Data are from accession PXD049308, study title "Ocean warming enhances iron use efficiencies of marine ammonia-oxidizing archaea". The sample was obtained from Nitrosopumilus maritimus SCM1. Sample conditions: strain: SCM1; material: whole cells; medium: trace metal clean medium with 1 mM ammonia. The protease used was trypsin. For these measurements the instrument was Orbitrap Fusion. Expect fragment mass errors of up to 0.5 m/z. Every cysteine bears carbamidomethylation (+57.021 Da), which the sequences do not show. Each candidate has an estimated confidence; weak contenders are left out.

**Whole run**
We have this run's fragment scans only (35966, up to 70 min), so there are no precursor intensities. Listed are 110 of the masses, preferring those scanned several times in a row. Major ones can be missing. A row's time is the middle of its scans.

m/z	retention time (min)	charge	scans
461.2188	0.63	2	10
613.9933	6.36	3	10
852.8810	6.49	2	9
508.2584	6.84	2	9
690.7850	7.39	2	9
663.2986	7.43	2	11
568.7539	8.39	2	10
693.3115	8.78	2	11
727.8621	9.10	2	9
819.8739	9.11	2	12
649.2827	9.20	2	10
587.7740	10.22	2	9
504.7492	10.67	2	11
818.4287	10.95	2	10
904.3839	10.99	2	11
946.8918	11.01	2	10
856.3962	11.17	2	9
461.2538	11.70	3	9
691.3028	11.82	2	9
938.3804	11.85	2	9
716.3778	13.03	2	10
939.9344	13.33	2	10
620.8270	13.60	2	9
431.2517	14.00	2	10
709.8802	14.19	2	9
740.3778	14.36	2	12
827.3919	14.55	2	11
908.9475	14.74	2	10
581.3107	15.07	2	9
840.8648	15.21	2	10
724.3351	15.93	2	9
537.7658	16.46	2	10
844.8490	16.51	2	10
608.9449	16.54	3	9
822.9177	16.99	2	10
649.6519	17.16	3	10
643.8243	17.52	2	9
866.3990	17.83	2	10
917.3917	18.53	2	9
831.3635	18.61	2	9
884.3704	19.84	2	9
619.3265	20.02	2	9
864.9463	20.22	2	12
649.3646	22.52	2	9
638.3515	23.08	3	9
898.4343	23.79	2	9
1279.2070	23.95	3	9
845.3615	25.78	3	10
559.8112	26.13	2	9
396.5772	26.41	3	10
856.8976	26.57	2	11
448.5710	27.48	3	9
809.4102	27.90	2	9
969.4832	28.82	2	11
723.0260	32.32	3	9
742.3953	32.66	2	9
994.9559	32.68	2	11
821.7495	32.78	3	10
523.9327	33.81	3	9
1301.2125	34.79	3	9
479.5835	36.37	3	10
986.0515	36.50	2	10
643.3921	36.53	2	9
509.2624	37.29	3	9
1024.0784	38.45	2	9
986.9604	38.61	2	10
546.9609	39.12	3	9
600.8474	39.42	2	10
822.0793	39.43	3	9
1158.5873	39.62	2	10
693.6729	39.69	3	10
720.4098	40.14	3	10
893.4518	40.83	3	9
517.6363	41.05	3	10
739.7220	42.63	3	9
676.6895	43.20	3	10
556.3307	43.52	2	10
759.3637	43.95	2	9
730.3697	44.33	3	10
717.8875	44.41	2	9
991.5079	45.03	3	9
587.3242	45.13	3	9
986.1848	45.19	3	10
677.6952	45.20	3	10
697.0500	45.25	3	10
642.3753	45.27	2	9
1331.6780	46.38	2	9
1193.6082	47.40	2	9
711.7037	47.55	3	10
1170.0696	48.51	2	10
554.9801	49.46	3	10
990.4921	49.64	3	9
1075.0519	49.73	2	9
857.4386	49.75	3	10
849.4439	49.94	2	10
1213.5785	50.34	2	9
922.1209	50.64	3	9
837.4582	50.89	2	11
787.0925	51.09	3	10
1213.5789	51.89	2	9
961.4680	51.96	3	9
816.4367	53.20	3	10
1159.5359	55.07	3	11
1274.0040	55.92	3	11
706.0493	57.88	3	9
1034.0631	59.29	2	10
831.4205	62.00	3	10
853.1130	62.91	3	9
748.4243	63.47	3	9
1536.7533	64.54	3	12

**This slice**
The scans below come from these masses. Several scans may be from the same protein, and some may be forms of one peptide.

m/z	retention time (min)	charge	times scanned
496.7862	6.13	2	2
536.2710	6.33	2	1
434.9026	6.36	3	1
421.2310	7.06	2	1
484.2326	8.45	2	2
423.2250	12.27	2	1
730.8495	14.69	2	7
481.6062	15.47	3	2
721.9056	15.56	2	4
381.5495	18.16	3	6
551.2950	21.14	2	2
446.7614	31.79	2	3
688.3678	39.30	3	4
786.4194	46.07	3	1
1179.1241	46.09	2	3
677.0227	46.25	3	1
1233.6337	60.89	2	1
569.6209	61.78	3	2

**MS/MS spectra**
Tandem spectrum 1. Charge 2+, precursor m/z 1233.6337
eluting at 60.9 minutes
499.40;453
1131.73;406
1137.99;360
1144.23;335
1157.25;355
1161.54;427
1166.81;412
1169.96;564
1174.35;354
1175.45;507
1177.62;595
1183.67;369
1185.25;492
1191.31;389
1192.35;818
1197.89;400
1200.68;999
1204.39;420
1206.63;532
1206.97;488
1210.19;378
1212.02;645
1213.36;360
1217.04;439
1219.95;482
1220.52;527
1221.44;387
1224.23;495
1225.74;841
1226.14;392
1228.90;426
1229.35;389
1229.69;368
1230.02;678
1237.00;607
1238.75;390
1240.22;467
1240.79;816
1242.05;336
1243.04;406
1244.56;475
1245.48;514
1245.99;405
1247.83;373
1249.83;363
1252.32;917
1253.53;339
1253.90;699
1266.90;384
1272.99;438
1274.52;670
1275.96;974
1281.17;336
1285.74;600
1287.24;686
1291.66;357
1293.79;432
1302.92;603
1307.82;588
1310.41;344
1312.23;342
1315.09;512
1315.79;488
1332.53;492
Candidate sequences:
1. YSNESDSNELLYLLNLVPINR (0.60)
Protein: RiboL-PSP-HEPN domain-containing protein (Nmar_0887, A9A272), if the peptide is right
Fragment matches: 499.40 y4

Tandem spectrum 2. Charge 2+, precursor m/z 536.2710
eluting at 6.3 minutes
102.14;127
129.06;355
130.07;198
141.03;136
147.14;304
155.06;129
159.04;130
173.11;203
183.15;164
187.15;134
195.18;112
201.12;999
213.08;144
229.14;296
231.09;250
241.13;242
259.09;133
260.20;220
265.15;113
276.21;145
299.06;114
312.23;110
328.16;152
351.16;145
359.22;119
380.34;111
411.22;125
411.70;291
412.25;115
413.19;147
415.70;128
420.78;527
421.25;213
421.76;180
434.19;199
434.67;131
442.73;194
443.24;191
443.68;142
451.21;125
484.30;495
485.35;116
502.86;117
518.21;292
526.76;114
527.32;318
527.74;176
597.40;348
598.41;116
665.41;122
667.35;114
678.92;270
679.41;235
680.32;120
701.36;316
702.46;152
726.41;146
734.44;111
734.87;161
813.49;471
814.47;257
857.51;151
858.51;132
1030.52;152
Candidate sequences:
1. EESEISHIK (0.99)
Protein: Probable translation initiation factor IF-2 (infB, A9A2Z7)
Fragment matches: 102.14 a1, 129.06 y1-H2O, 147.14 y1, 231.09 a2, 241.13 b2-H2O, 259.09 b2, 260.20 y2, 328.16 b3-H2O, 484.30 y4, 485.35 y4 iso1, 527.32 precursor-H2O++, 597.40 y5, 598.41 y5 iso1, 726.41 y6, 813.49 y7, 814.47 y7 iso1

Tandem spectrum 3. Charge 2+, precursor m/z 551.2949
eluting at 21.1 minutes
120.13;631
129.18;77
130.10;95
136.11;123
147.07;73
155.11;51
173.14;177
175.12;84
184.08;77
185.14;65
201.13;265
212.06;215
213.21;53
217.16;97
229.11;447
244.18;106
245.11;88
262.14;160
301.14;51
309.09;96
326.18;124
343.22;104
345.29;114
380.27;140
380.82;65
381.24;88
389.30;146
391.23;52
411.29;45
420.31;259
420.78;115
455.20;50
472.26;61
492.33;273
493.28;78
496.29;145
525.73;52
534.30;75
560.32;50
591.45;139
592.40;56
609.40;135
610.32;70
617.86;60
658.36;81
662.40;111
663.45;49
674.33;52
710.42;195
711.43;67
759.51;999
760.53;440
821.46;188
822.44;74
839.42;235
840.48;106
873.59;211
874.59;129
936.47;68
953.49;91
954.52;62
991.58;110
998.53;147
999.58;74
Candidate sequences:
1. NNNPAVFGIR (0.99)
Protein: Probable translation initiation factor IF-2 (infB, A9A2Z7)
Fragment matches: 120.13 F immonium, 175.12 y1, 201.13 a2, 212.06 b2-NH3, 229.11 b2, 326.18 b3-NH3, 343.22 b3, 345.29 y3, 380.27 y7++, 492.33 y4, 591.45 y5, 610.32 b6, 662.40 y6, 663.45 y6 iso1, 759.51 y7, 760.53 y7 iso1, 873.59 y8, 874.59 y8 iso1

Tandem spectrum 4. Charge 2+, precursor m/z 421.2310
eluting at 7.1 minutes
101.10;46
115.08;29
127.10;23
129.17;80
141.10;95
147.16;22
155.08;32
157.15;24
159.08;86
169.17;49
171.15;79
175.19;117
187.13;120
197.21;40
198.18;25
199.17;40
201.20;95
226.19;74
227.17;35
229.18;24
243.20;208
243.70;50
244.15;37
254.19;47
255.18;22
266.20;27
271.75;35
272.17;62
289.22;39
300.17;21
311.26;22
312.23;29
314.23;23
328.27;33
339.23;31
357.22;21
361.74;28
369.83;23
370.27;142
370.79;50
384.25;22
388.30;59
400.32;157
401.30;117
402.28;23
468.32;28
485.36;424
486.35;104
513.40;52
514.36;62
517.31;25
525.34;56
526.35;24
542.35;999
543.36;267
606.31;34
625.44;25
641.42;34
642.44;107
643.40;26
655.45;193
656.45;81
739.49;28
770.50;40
Candidate sequences:
1. ADIGPVNR (0.99)
Protein: Probable translation initiation factor IF-2 (infB, A9A2Z7)
Fragment matches: 157.15 y1-H2O, 159.08 a2, 169.17 b2-H2O, 175.19 y1, 187.13 b2, 243.20 y4++, 289.22 y2, 300.17 b3, 339.23 b4-H2O, 357.22 b4, 370.27 y3-H2O, 388.30 y3, 468.32 y4-NH3, 485.36 y4, 486.35 y4 iso1, 542.35 y5, 543.36 y5 iso1, 655.45 y6, 656.45 y6 iso1, 770.50 y7

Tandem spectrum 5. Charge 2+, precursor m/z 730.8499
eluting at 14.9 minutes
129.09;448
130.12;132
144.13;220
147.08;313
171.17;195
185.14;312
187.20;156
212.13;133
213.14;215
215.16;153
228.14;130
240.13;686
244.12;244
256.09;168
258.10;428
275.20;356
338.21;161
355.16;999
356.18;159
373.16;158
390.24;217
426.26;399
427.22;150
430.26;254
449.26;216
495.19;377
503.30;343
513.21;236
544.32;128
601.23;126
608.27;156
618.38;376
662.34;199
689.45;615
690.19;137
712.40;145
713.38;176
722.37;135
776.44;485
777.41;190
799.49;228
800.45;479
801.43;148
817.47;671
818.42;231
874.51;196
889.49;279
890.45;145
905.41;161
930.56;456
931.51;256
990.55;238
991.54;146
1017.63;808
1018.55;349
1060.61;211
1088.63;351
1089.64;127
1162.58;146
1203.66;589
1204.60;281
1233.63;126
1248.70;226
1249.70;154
Candidate sequences:
1. EQDASIQADLDQK (0.99)
Protein: Probable translation initiation factor IF-2 (infB, A9A2Z7)
Fragment matches: 129.09 y1-H2O, 147.08 y1, 240.13 b2-H2O, 258.10 b2, 275.20 y2, 355.16 b3-H2O, 373.16 b3, 390.24 y3, 426.26 b4-H2O, 503.30 y4, 513.21 b5-H2O, 618.38 y5, 689.45 y6, 799.49 y7-H2O, 800.45 y7-NH3, 801.43 y7-NH3 iso1, 817.47 y7, 818.42 y7 iso1, 930.56 y8, 931.51 y8 iso1, 1017.63 y9, 1018.55 y9 iso1, 1088.63 y10, 1089.64 y10 iso1, 1203.66 y11, 1204.60 y11 iso1

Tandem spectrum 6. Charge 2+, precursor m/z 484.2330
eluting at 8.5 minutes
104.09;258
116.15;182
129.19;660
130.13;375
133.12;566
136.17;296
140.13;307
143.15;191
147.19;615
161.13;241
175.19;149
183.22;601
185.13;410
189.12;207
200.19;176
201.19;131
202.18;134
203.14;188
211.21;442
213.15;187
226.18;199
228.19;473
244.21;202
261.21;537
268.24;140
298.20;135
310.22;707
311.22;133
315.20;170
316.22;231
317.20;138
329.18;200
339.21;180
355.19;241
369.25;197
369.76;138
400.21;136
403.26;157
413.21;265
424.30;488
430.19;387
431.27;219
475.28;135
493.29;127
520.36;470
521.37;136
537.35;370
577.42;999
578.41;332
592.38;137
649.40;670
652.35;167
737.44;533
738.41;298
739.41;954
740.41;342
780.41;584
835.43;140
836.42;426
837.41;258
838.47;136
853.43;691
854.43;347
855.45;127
Candidate sequences:
1. ETCGPLYK (0.99)
Protein: Probable translation initiation factor IF-2 (infB, A9A2Z7)
Fragment matches: 129.19 y1-H2O, 136.17 Y immonium, 147.19 y1, 203.14 a2, 213.15 b2-H2O, 310.22 y2, 369.25 y6++, 430.19 b4-H2O, 475.28 precursor-H2O++, 520.36 y4, 521.37 y4 iso1, 577.42 y5, 578.41 y5 iso1, 737.44 y6, 738.41 y6 iso1, 838.47 y7

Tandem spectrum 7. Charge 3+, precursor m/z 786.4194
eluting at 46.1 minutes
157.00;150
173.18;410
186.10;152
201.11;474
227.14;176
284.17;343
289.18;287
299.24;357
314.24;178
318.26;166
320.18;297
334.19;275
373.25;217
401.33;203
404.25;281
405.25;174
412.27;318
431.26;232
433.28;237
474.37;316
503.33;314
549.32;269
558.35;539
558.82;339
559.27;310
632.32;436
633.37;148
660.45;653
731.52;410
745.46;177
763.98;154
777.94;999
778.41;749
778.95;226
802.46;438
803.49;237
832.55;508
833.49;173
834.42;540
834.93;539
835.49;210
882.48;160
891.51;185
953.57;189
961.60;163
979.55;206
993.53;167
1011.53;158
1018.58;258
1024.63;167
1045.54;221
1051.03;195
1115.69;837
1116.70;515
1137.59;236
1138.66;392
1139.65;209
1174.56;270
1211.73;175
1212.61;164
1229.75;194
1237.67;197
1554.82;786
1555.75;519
Candidate sequences:
1. SILSPADFPSLNPGETASVSVLR (0.99)
Protein: Peptidase M50 (Nmar_0107, A9A146)
Fragment matches: 173.18 a2, 201.11 b2, 314.24 b3, 401.33 b4, 474.37 y4, 549.32 y11-H2O++, 558.35 y11++, 660.45 y6, 731.52 y7, 832.55 y8, 833.49 y8 iso1, 961.60 y9, 1018.58 y10, 1115.69 y11, 1116.70 y11 iso1, 1211.73 y12-H2O, 1212.61 y12-H2O iso1, 1229.75 y12

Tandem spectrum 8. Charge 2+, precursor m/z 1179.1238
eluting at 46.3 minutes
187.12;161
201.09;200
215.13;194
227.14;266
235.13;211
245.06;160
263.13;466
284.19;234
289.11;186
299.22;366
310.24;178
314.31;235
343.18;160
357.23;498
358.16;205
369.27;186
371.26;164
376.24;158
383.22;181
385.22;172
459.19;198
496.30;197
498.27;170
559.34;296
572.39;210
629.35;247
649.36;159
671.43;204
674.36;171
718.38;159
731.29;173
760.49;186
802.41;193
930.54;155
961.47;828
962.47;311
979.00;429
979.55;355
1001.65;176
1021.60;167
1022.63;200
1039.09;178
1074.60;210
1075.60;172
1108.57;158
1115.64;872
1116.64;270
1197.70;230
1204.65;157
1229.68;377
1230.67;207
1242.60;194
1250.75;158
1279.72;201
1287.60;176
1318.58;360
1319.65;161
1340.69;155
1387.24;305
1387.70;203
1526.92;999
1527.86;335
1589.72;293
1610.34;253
Same neutral mass as scan 7, in a different charge state and at about the same time. Shared peaks include that scan's b2, b3, y7, y9, y11 and y12.
Candidate sequences:
1. SILSPADFPSLNPGETASVSVLR (0.90)
Protein: Peptidase M50 (Nmar_0107, A9A146)
Fragment matches: 201.09 b2, 314.31 b3, 369.27 y3-H2O, 383.22 b4-H2O, 498.27 b5, 731.29 y7, 930.54 y18++, 961.47 y9, 962.47 y9 iso1, 979.00 y19++, 1001.65 y10-NH3, 1022.63 y20++, 1115.64 y11, 1116.64 y11 iso1, 1229.68 y12, 1230.67 y12 iso1, 1242.60 b12, 1526.92 y15, 1527.86 y15 iso1

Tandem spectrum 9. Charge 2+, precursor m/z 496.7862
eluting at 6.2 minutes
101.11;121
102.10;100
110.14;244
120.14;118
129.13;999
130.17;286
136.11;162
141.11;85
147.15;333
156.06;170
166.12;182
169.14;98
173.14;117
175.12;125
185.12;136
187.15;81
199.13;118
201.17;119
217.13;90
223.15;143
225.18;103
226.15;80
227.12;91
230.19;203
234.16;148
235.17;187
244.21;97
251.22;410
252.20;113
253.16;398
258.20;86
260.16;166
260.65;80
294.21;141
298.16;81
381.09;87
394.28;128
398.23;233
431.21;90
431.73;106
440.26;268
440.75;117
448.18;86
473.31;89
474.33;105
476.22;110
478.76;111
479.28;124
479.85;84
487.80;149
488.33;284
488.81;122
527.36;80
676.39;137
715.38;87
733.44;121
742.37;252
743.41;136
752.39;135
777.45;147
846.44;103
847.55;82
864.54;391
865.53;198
Candidate sequences:
1. KSTSLSEIK (0.99)
Protein: PfkB domain protein (Nmar_1745, A9A2W4)
Fragment matches: 101.11 a1, 129.13 y1-H2O, 147.15 y1, 199.13 b2-NH3, 260.16 y2, 476.22 y4, 487.80 precursor-H2O++, 676.39 y6, 715.38 b7-H2O, 733.44 b7, 777.45 y7, 846.44 b8, 864.54 y8, 865.53 y8 iso1

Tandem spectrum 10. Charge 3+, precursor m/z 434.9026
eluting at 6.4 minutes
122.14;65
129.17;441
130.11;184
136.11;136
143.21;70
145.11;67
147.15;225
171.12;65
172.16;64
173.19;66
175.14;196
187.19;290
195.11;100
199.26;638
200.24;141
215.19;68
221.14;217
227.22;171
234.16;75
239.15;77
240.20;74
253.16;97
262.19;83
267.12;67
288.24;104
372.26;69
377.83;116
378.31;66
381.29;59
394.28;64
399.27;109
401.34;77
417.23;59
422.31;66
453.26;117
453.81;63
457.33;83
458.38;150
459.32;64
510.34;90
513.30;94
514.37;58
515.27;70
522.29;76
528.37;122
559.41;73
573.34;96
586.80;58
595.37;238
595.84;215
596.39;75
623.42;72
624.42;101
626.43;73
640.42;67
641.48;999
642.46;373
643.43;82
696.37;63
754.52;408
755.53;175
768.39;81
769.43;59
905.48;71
Candidate sequences:
1. IGNIHQLQHDK (0.99)
Protein: Probable translation initiation factor IF-2 (infB, A9A2Z7)
Fragment matches: 129.17 y1-H2O, 147.15 y1, 171.12 b2, 262.19 y2, 267.12 b3-H2O, 399.27 y3, 595.37 y10++, 640.42 y5, 768.39 y6, 905.48 y7

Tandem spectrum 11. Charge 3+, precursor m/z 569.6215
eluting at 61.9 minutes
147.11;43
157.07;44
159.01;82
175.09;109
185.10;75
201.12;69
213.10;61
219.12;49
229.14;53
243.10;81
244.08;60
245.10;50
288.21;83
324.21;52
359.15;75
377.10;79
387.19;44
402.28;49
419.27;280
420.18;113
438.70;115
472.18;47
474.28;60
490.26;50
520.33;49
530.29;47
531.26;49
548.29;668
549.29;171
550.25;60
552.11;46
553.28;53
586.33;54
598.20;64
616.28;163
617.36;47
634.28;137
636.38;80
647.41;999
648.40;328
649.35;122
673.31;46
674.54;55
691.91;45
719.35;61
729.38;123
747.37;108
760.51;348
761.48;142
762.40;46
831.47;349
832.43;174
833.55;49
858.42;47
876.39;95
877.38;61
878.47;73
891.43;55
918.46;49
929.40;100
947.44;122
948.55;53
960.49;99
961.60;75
Candidate sequences:
1. CDTIGSLEAIVEMLR (0.99)
Protein: Probable translation initiation factor IF-2 (infB, A9A2Z7)
Fragment matches: 175.09 y1, 288.21 y2, 324.21 y5++, 359.15 b3-H2O, 377.10 b3, 402.28 y3-NH3, 419.27 y3, 438.70 b8++, 474.28 b9++, 490.26 b4, 548.29 y4, 549.29 y4 iso1, 616.28 b6-H2O, 617.36 b6-H2O iso1, 634.28 b6, 647.41 y5, 648.40 y5 iso1, 729.38 b7-H2O, 747.37 b7, 760.51 y6, 761.48 y6 iso1, 831.47 y7, 832.43 y7 iso1, 858.42 b8-H2O, 876.39 b8, 877.38 b8 iso1, 929.40 b9-H2O, 947.44 b9, 948.55 b9 iso1, 960.49 y8, 961.60 y8 iso1

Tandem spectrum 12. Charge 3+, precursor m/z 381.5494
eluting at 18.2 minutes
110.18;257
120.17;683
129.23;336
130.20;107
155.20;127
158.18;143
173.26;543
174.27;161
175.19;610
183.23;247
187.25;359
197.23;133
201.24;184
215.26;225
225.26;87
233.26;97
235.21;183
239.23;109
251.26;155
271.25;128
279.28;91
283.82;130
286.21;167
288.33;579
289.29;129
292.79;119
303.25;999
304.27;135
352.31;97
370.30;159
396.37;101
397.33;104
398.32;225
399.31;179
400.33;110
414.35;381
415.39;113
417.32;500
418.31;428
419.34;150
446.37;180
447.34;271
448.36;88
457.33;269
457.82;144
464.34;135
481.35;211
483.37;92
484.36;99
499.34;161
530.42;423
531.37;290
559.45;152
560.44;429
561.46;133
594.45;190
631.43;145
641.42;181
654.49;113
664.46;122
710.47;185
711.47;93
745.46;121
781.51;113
Candidate sequences:
1. FIHTIIDQR (0.99)
Protein: Peptidase M50 (Nmar_0107, A9A146)
Fragment matches: 110.18 H immonium, 120.17 F immonium, 158.18 y1-NH3, 175.19 y1, 233.26 a2, 286.21 y2-NH3, 303.25 y2, 370.30 a3, 398.32 b3, 418.31 y3, 419.34 y3 iso1, 481.35 b4-H2O, 499.34 b4, 594.45 b5-H2O, 745.46 y6

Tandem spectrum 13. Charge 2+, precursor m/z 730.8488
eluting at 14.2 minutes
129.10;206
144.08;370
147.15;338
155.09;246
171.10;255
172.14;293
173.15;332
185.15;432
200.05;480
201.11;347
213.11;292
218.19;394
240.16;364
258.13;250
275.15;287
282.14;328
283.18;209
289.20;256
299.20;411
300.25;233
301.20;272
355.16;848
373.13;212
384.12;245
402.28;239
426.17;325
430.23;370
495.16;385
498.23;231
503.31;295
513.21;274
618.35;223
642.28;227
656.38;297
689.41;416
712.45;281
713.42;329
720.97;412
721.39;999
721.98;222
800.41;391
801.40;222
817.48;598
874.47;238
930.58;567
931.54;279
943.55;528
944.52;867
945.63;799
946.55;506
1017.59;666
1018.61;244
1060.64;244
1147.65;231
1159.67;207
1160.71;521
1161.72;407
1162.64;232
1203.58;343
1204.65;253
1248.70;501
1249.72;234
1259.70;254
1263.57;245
The same precursor as scan 5. The peaks in common include scan 5's y2, y4, y5, y6, y7, y8, y9 and y11.
Candidate sequences:
1. EQDASIQADLDQK (0.99)
Protein: Probable translation initiation factor IF-2 (infB, A9A2Z7)
Fragment matches: 147.15 y1, 240.16 b2-H2O, 258.13 b2, 275.15 y2, 355.16 b3-H2O, 373.13 b3, 426.17 b4-H2O, 503.31 y4, 513.21 b5-H2O, 618.35 y5, 689.41 y6, 721.39 precursor-H2O++, 817.48 y7, 930.58 y8, 931.54 y8 iso1, 1017.59 y9, 1018.61 y9 iso1, 1203.58 y11, 1204.65 y11 iso1

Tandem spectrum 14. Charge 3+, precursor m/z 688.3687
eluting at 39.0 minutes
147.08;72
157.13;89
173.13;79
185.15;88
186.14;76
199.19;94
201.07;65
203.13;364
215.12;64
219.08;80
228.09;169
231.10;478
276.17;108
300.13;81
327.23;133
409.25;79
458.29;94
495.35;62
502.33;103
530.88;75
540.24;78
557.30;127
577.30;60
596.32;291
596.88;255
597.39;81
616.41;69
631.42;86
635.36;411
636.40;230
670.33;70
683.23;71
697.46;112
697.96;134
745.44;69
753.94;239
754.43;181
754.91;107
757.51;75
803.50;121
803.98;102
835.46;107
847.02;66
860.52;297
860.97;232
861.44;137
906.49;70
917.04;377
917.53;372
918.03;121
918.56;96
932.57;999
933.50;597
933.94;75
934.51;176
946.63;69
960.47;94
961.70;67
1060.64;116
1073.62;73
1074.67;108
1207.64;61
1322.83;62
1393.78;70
Candidate sequences:
1. TELNVLADFKPTVPEAYR (0.99)
Protein: PfkB domain protein (Nmar_1745, A9A2W4)
Fragment matches: 157.13 y1-H2O, 203.13 a2, 231.10 b2, 409.25 y3, 458.29 b4, 502.33 b9++, 530.88 y9++, 540.24 b5-NH3, 557.30 b5, 635.36 y5, 670.33 b6, 697.46 y12++, 753.94 y13++, 803.50 y14++, 835.46 y7, 860.52 y15++, 917.04 y16++, 932.57 y8, 933.50 y8 iso1, 1060.64 y9, 1207.64 y10, 1322.83 y11, 1393.78 y12

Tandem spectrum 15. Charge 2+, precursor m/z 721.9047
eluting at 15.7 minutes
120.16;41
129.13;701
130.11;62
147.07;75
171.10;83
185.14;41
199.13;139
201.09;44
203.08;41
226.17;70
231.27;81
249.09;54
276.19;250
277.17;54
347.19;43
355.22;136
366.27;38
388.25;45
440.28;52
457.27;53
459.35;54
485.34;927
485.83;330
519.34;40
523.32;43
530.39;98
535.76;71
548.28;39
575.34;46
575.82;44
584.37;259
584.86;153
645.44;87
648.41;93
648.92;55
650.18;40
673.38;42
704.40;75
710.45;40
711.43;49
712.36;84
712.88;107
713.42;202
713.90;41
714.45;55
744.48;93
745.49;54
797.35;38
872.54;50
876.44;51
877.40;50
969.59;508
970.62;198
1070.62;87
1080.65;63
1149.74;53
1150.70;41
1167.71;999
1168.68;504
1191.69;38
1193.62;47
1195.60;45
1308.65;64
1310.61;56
Candidate sequences:
1. FKPTPQVDAAAGLK (0.99)
Protein: Probable translation initiation factor IF-2 (infB, A9A2Z7)
Fragment matches: 129.13 y1-H2O, 147.07 y1, 276.19 b2, 355.22 b3-H2O, 388.25 y4, 457.27 b4-NH3, 459.35 y5, 485.34 y10++, 530.39 y6, 584.37 y12++, 645.44 y7, 648.41 y13++, 712.88 precursor-H2O++, 744.48 y8, 745.49 y8 iso1, 872.54 y9, 969.59 y10, 970.62 y10 iso1, 1070.62 y11, 1149.74 y12-H2O, 1167.71 y12, 1168.68 y12 iso1

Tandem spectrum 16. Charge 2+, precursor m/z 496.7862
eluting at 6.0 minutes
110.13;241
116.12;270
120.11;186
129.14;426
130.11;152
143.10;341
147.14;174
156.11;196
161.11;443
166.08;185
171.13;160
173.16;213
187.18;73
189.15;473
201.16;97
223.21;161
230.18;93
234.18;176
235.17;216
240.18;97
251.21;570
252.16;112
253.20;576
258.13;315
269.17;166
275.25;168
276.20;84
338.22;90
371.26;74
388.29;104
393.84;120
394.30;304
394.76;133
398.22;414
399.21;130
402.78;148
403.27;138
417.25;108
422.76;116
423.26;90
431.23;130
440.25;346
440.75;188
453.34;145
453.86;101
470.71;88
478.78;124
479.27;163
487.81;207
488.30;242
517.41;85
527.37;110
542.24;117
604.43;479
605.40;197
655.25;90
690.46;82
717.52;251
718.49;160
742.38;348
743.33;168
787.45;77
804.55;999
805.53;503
Candidate sequences:
1. STSLSEIKK (0.99)
Protein: PfkB domain protein (Nmar_1745, A9A2W4)
Fragment matches: 129.14 y1-H2O, 147.14 y1, 161.11 a2, 171.13 b2-H2O, 189.15 b2, 258.13 b3-H2O, 275.25 y2, 276.20 b3, 371.26 b4-H2O, 388.29 y3, 402.78 y7++, 453.34 y8++, 487.81 precursor-H2O++, 517.41 y4, 604.43 y5, 717.52 y6, 787.45 y7-NH3, 804.55 y7, 805.53 y7 iso1

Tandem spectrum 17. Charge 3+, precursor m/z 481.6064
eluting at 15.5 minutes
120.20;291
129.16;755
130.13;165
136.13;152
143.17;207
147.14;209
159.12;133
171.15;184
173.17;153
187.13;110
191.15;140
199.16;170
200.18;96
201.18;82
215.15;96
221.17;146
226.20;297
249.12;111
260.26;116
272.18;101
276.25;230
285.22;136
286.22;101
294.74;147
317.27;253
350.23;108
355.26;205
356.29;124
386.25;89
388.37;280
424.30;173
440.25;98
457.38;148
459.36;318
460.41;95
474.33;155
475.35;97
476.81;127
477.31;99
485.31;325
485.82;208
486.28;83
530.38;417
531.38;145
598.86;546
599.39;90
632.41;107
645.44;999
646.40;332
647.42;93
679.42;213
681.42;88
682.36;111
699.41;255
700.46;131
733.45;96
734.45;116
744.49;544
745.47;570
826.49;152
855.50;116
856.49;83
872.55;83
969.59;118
The same neutral mass as scan 15, at another charge and at about the same time. The peaks in common include that scan's y4, y5, y6, y7, y8, y9, y10 and y10++.
Candidate sequences:
1. FKPTPQVDAAAGLK (0.99)
Protein: Probable translation initiation factor IF-2 (infB, A9A2Z7)
Fragment matches: 129.16 y1-H2O, 147.14 y1, 187.13 b3++, 260.26 y2, 276.25 b2, 317.27 y3, 350.23 b6++, 355.26 b3-H2O, 388.37 y4, 457.38 b8++ or b4-NH3, 459.36 y5, 460.41 y5 iso1, 474.33 b4, 485.31 y10++, 530.38 y6, 531.38 y6 iso1, 645.44 y7, 646.40 y7 iso1, 681.42 b6-H2O, 682.36 b6-NH3, 699.41 b6, 700.46 b6 iso1, 744.49 y8, 872.55 y9, 969.59 y10

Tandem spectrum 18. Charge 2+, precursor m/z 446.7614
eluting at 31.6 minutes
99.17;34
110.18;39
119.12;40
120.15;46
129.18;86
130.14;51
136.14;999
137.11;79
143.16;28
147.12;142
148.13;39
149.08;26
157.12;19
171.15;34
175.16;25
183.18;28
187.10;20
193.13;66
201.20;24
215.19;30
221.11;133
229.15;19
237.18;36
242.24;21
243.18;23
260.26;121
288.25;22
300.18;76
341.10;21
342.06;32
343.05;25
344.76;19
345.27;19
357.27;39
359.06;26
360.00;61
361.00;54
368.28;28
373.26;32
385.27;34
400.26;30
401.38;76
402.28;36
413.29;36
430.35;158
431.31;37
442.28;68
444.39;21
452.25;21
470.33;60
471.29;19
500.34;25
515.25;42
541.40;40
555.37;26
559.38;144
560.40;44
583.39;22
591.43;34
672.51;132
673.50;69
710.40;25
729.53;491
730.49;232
Candidate sequences:
1. YGLEGLLK (0.99)
Protein: PfkB domain protein (Nmar_1745, A9A2W4)
Fragment matches: 129.18 y1-H2O, 147.12 y1, 193.13 a2, 221.11 b2, 242.24 y2-H2O, 243.18 y2-NH3, 260.26 y2, 373.26 y3, 413.29 y4-NH3, 430.35 y4, 431.31 y4 iso1, 541.40 y5-H2O, 559.38 y5, 560.40 y5 iso1, 672.51 y6, 673.50 y6 iso1, 729.53 y7, 730.49 y7 iso1

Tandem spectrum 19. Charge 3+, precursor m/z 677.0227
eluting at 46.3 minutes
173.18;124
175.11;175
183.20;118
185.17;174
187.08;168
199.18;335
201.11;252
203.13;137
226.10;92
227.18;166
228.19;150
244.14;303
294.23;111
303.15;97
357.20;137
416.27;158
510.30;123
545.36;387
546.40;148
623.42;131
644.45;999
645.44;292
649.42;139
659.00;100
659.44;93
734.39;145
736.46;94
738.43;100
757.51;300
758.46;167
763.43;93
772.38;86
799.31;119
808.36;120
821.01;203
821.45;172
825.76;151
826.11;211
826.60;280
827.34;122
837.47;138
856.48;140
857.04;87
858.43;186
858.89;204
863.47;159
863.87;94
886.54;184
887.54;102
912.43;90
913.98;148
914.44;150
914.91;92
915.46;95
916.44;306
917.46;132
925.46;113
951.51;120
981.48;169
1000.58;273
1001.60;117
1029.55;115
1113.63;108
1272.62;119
Candidate sequences:
1. LSTEEQEVLNEIVEIQR (0.99)
Protein: Probable translation initiation factor IF-2 (infB, A9A2Z7)
Fragment matches: 173.18 a2, 175.11 y1, 201.11 b2, 303.15 y2, 416.27 y3, 545.36 y4, 546.40 y4 iso1, 644.45 y5, 645.44 y5 iso1, 757.51 y6, 758.46 y6 iso1, 886.54 y7, 887.54 y7 iso1, 916.44 b8, 917.46 b8 iso1, 1000.58 y8, 1001.60 y8 iso1, 1029.55 b9, 1113.63 y9, 1272.62 b11

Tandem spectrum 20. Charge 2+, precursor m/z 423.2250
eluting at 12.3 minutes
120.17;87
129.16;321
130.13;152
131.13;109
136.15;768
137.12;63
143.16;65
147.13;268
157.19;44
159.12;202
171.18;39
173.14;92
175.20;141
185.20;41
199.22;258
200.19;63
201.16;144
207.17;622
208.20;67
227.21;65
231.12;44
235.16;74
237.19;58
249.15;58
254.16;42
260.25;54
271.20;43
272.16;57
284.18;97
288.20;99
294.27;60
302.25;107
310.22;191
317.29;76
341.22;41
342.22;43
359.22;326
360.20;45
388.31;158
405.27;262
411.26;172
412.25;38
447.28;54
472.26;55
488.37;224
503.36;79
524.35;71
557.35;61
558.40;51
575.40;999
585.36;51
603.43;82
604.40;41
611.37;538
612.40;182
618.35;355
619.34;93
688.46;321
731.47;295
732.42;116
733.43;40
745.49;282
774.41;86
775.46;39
Candidate sequences:
1. AYSLTYK (0.99)
Protein: Peptidase M50 (Nmar_0107, A9A146)
Fragment matches: 129.16 y1-H2O, 136.15 Y immonium, 147.13 y1, 207.17 a2, 235.16 b2, 294.27 a3, 310.22 y2, 411.26 y3, 412.25 y3 iso1, 524.35 y4, 611.37 y5, 612.40 y5 iso1, 774.41 y6, 775.46 y6 iso1

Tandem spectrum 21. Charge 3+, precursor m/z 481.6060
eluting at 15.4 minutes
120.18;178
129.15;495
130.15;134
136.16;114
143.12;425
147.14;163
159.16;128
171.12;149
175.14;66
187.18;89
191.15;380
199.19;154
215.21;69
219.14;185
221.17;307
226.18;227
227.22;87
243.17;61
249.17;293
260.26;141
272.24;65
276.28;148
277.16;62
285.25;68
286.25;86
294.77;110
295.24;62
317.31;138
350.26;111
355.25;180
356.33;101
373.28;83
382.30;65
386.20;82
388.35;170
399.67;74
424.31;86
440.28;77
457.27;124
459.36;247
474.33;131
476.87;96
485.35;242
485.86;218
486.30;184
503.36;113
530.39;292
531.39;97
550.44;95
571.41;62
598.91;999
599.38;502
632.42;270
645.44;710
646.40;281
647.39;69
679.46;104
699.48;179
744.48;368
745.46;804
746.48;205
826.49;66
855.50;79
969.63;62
Same precursor as scan 17 and at about the same time. Shared peaks include scan 17's y3, y4, y5, y6, y7, y8, y10 and y10++.
Candidate sequences:
1. FKPTPQVDAAAGLK (0.99)
Protein: Probable translation initiation factor IF-2 (infB, A9A2Z7)
Fragment matches: 120.18 F immonium, 129.15 y1-H2O, 147.14 y1, 159.16 y3++, 187.18 b3++, 243.17 y2-NH3, 260.26 y2, 276.28 b2, 286.25 b5++, 317.31 y3, 350.26 b6++, 355.25 b3-H2O, 373.28 b3, 388.35 y4, 399.67 b7++, 457.27 b8++ or b4-NH3, 459.36 y5, 474.33 b4, 485.35 y10++, 530.39 y6, 531.39 y6 iso1, 571.41 b5, 645.44 y7, 646.40 y7 iso1, 699.48 b6, 744.48 y8, 855.50 y9-NH3, 969.63 y10

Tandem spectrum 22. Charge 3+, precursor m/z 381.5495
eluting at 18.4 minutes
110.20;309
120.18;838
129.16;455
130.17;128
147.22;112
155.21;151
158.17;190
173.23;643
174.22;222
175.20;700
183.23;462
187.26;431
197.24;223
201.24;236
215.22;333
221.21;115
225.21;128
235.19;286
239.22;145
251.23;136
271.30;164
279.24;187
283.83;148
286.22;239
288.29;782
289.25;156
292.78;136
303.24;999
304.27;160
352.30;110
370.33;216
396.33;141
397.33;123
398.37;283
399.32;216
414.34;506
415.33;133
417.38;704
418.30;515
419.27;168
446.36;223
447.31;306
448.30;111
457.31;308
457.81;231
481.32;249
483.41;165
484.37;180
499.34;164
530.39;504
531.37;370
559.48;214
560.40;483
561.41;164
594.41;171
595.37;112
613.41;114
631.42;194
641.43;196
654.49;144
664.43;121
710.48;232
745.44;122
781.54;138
Same precursor as scan 12 and at about the same time. The peaks in common include scan 12's b3, b4, y1, y2, y3 and y6.
Candidate sequences:
1. FIHTIIDQR (0.99)
Protein: Peptidase M50 (Nmar_0107, A9A146)
Fragment matches: 110.20 H immonium, 120.18 F immonium, 158.17 y1-NH3, 175.20 y1, 286.22 y2-NH3, 303.24 y2, 370.33 a3, 398.37 b3, 418.30 y3, 419.27 y3 iso1, 481.32 b4-H2O, 499.34 b4, 594.41 b5-H2O, 745.44 y6

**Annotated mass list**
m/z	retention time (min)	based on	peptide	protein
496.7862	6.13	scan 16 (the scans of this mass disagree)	STSLSEIKK	PfkB domain protein (A9A2W4)
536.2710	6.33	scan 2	EESEISHIK	infB
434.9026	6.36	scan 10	IGNIHQLQHDK	infB
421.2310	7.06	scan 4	ADIGPVNR	infB
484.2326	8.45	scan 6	ETCGPLYK	infB
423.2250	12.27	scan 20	AYSLTYK	Peptidase M50 (A9A146)
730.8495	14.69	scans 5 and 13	EQDASIQADLDQK	infB
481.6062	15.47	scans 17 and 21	FKPTPQVDAAAGLK	infB
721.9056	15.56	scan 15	FKPTPQVDAAAGLK	infB
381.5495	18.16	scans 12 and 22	FIHTIIDQR	Peptidase M50 (A9A146)
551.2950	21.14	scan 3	NNNPAVFGIR	infB
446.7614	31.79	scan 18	YGLEGLLK	PfkB domain protein (A9A2W4)
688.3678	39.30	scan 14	TELNVLADFKPTVPEAYR	PfkB domain protein (A9A2W4)
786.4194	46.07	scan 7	SILSPADFPSLNPGETASVSVLR	Peptidase M50 (A9A146)
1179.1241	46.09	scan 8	SILSPADFPSLNPGETASVSVLR	Peptidase M50 (A9A146)
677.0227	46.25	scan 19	LSTEEQEVLNEIVEIQR	infB
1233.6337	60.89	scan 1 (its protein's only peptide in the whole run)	YSNESDSNELLYLLNLVPINR (uncertain)	RiboL-PSP-HEPN domain-containing protein (A9A272), if the peptide is right (rests on one peptide)
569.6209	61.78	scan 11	CDTIGSLEAIVEMLR	infB

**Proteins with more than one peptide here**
- Scans 2, 3, 4, 5, 6, 10, 11, 13, 15, 17, 19 and 21: 9 peptides of Probable translation initiation factor IF-2 (infB, A9A2Z7). These scans cover residues 54-61, 153-165, 296-309, 360-374, 383-390, 422-430, 479-488, 508-518 and 569-585 of its 593 residues.
- Scans 7, 8, 12, 20 and 22: 3 peptides of Peptidase M50 (Nmar_0107, A9A146). These scans cover residues 39-45, 254-276 and 353-361 of its 398 residues.
- Scans 9, 14, 16 and 18: 4 peptides of PfkB domain protein (Nmar_1745, A9A2W4). These scans cover residues 94-111, 246-255 and 271-278 of its 297 residues.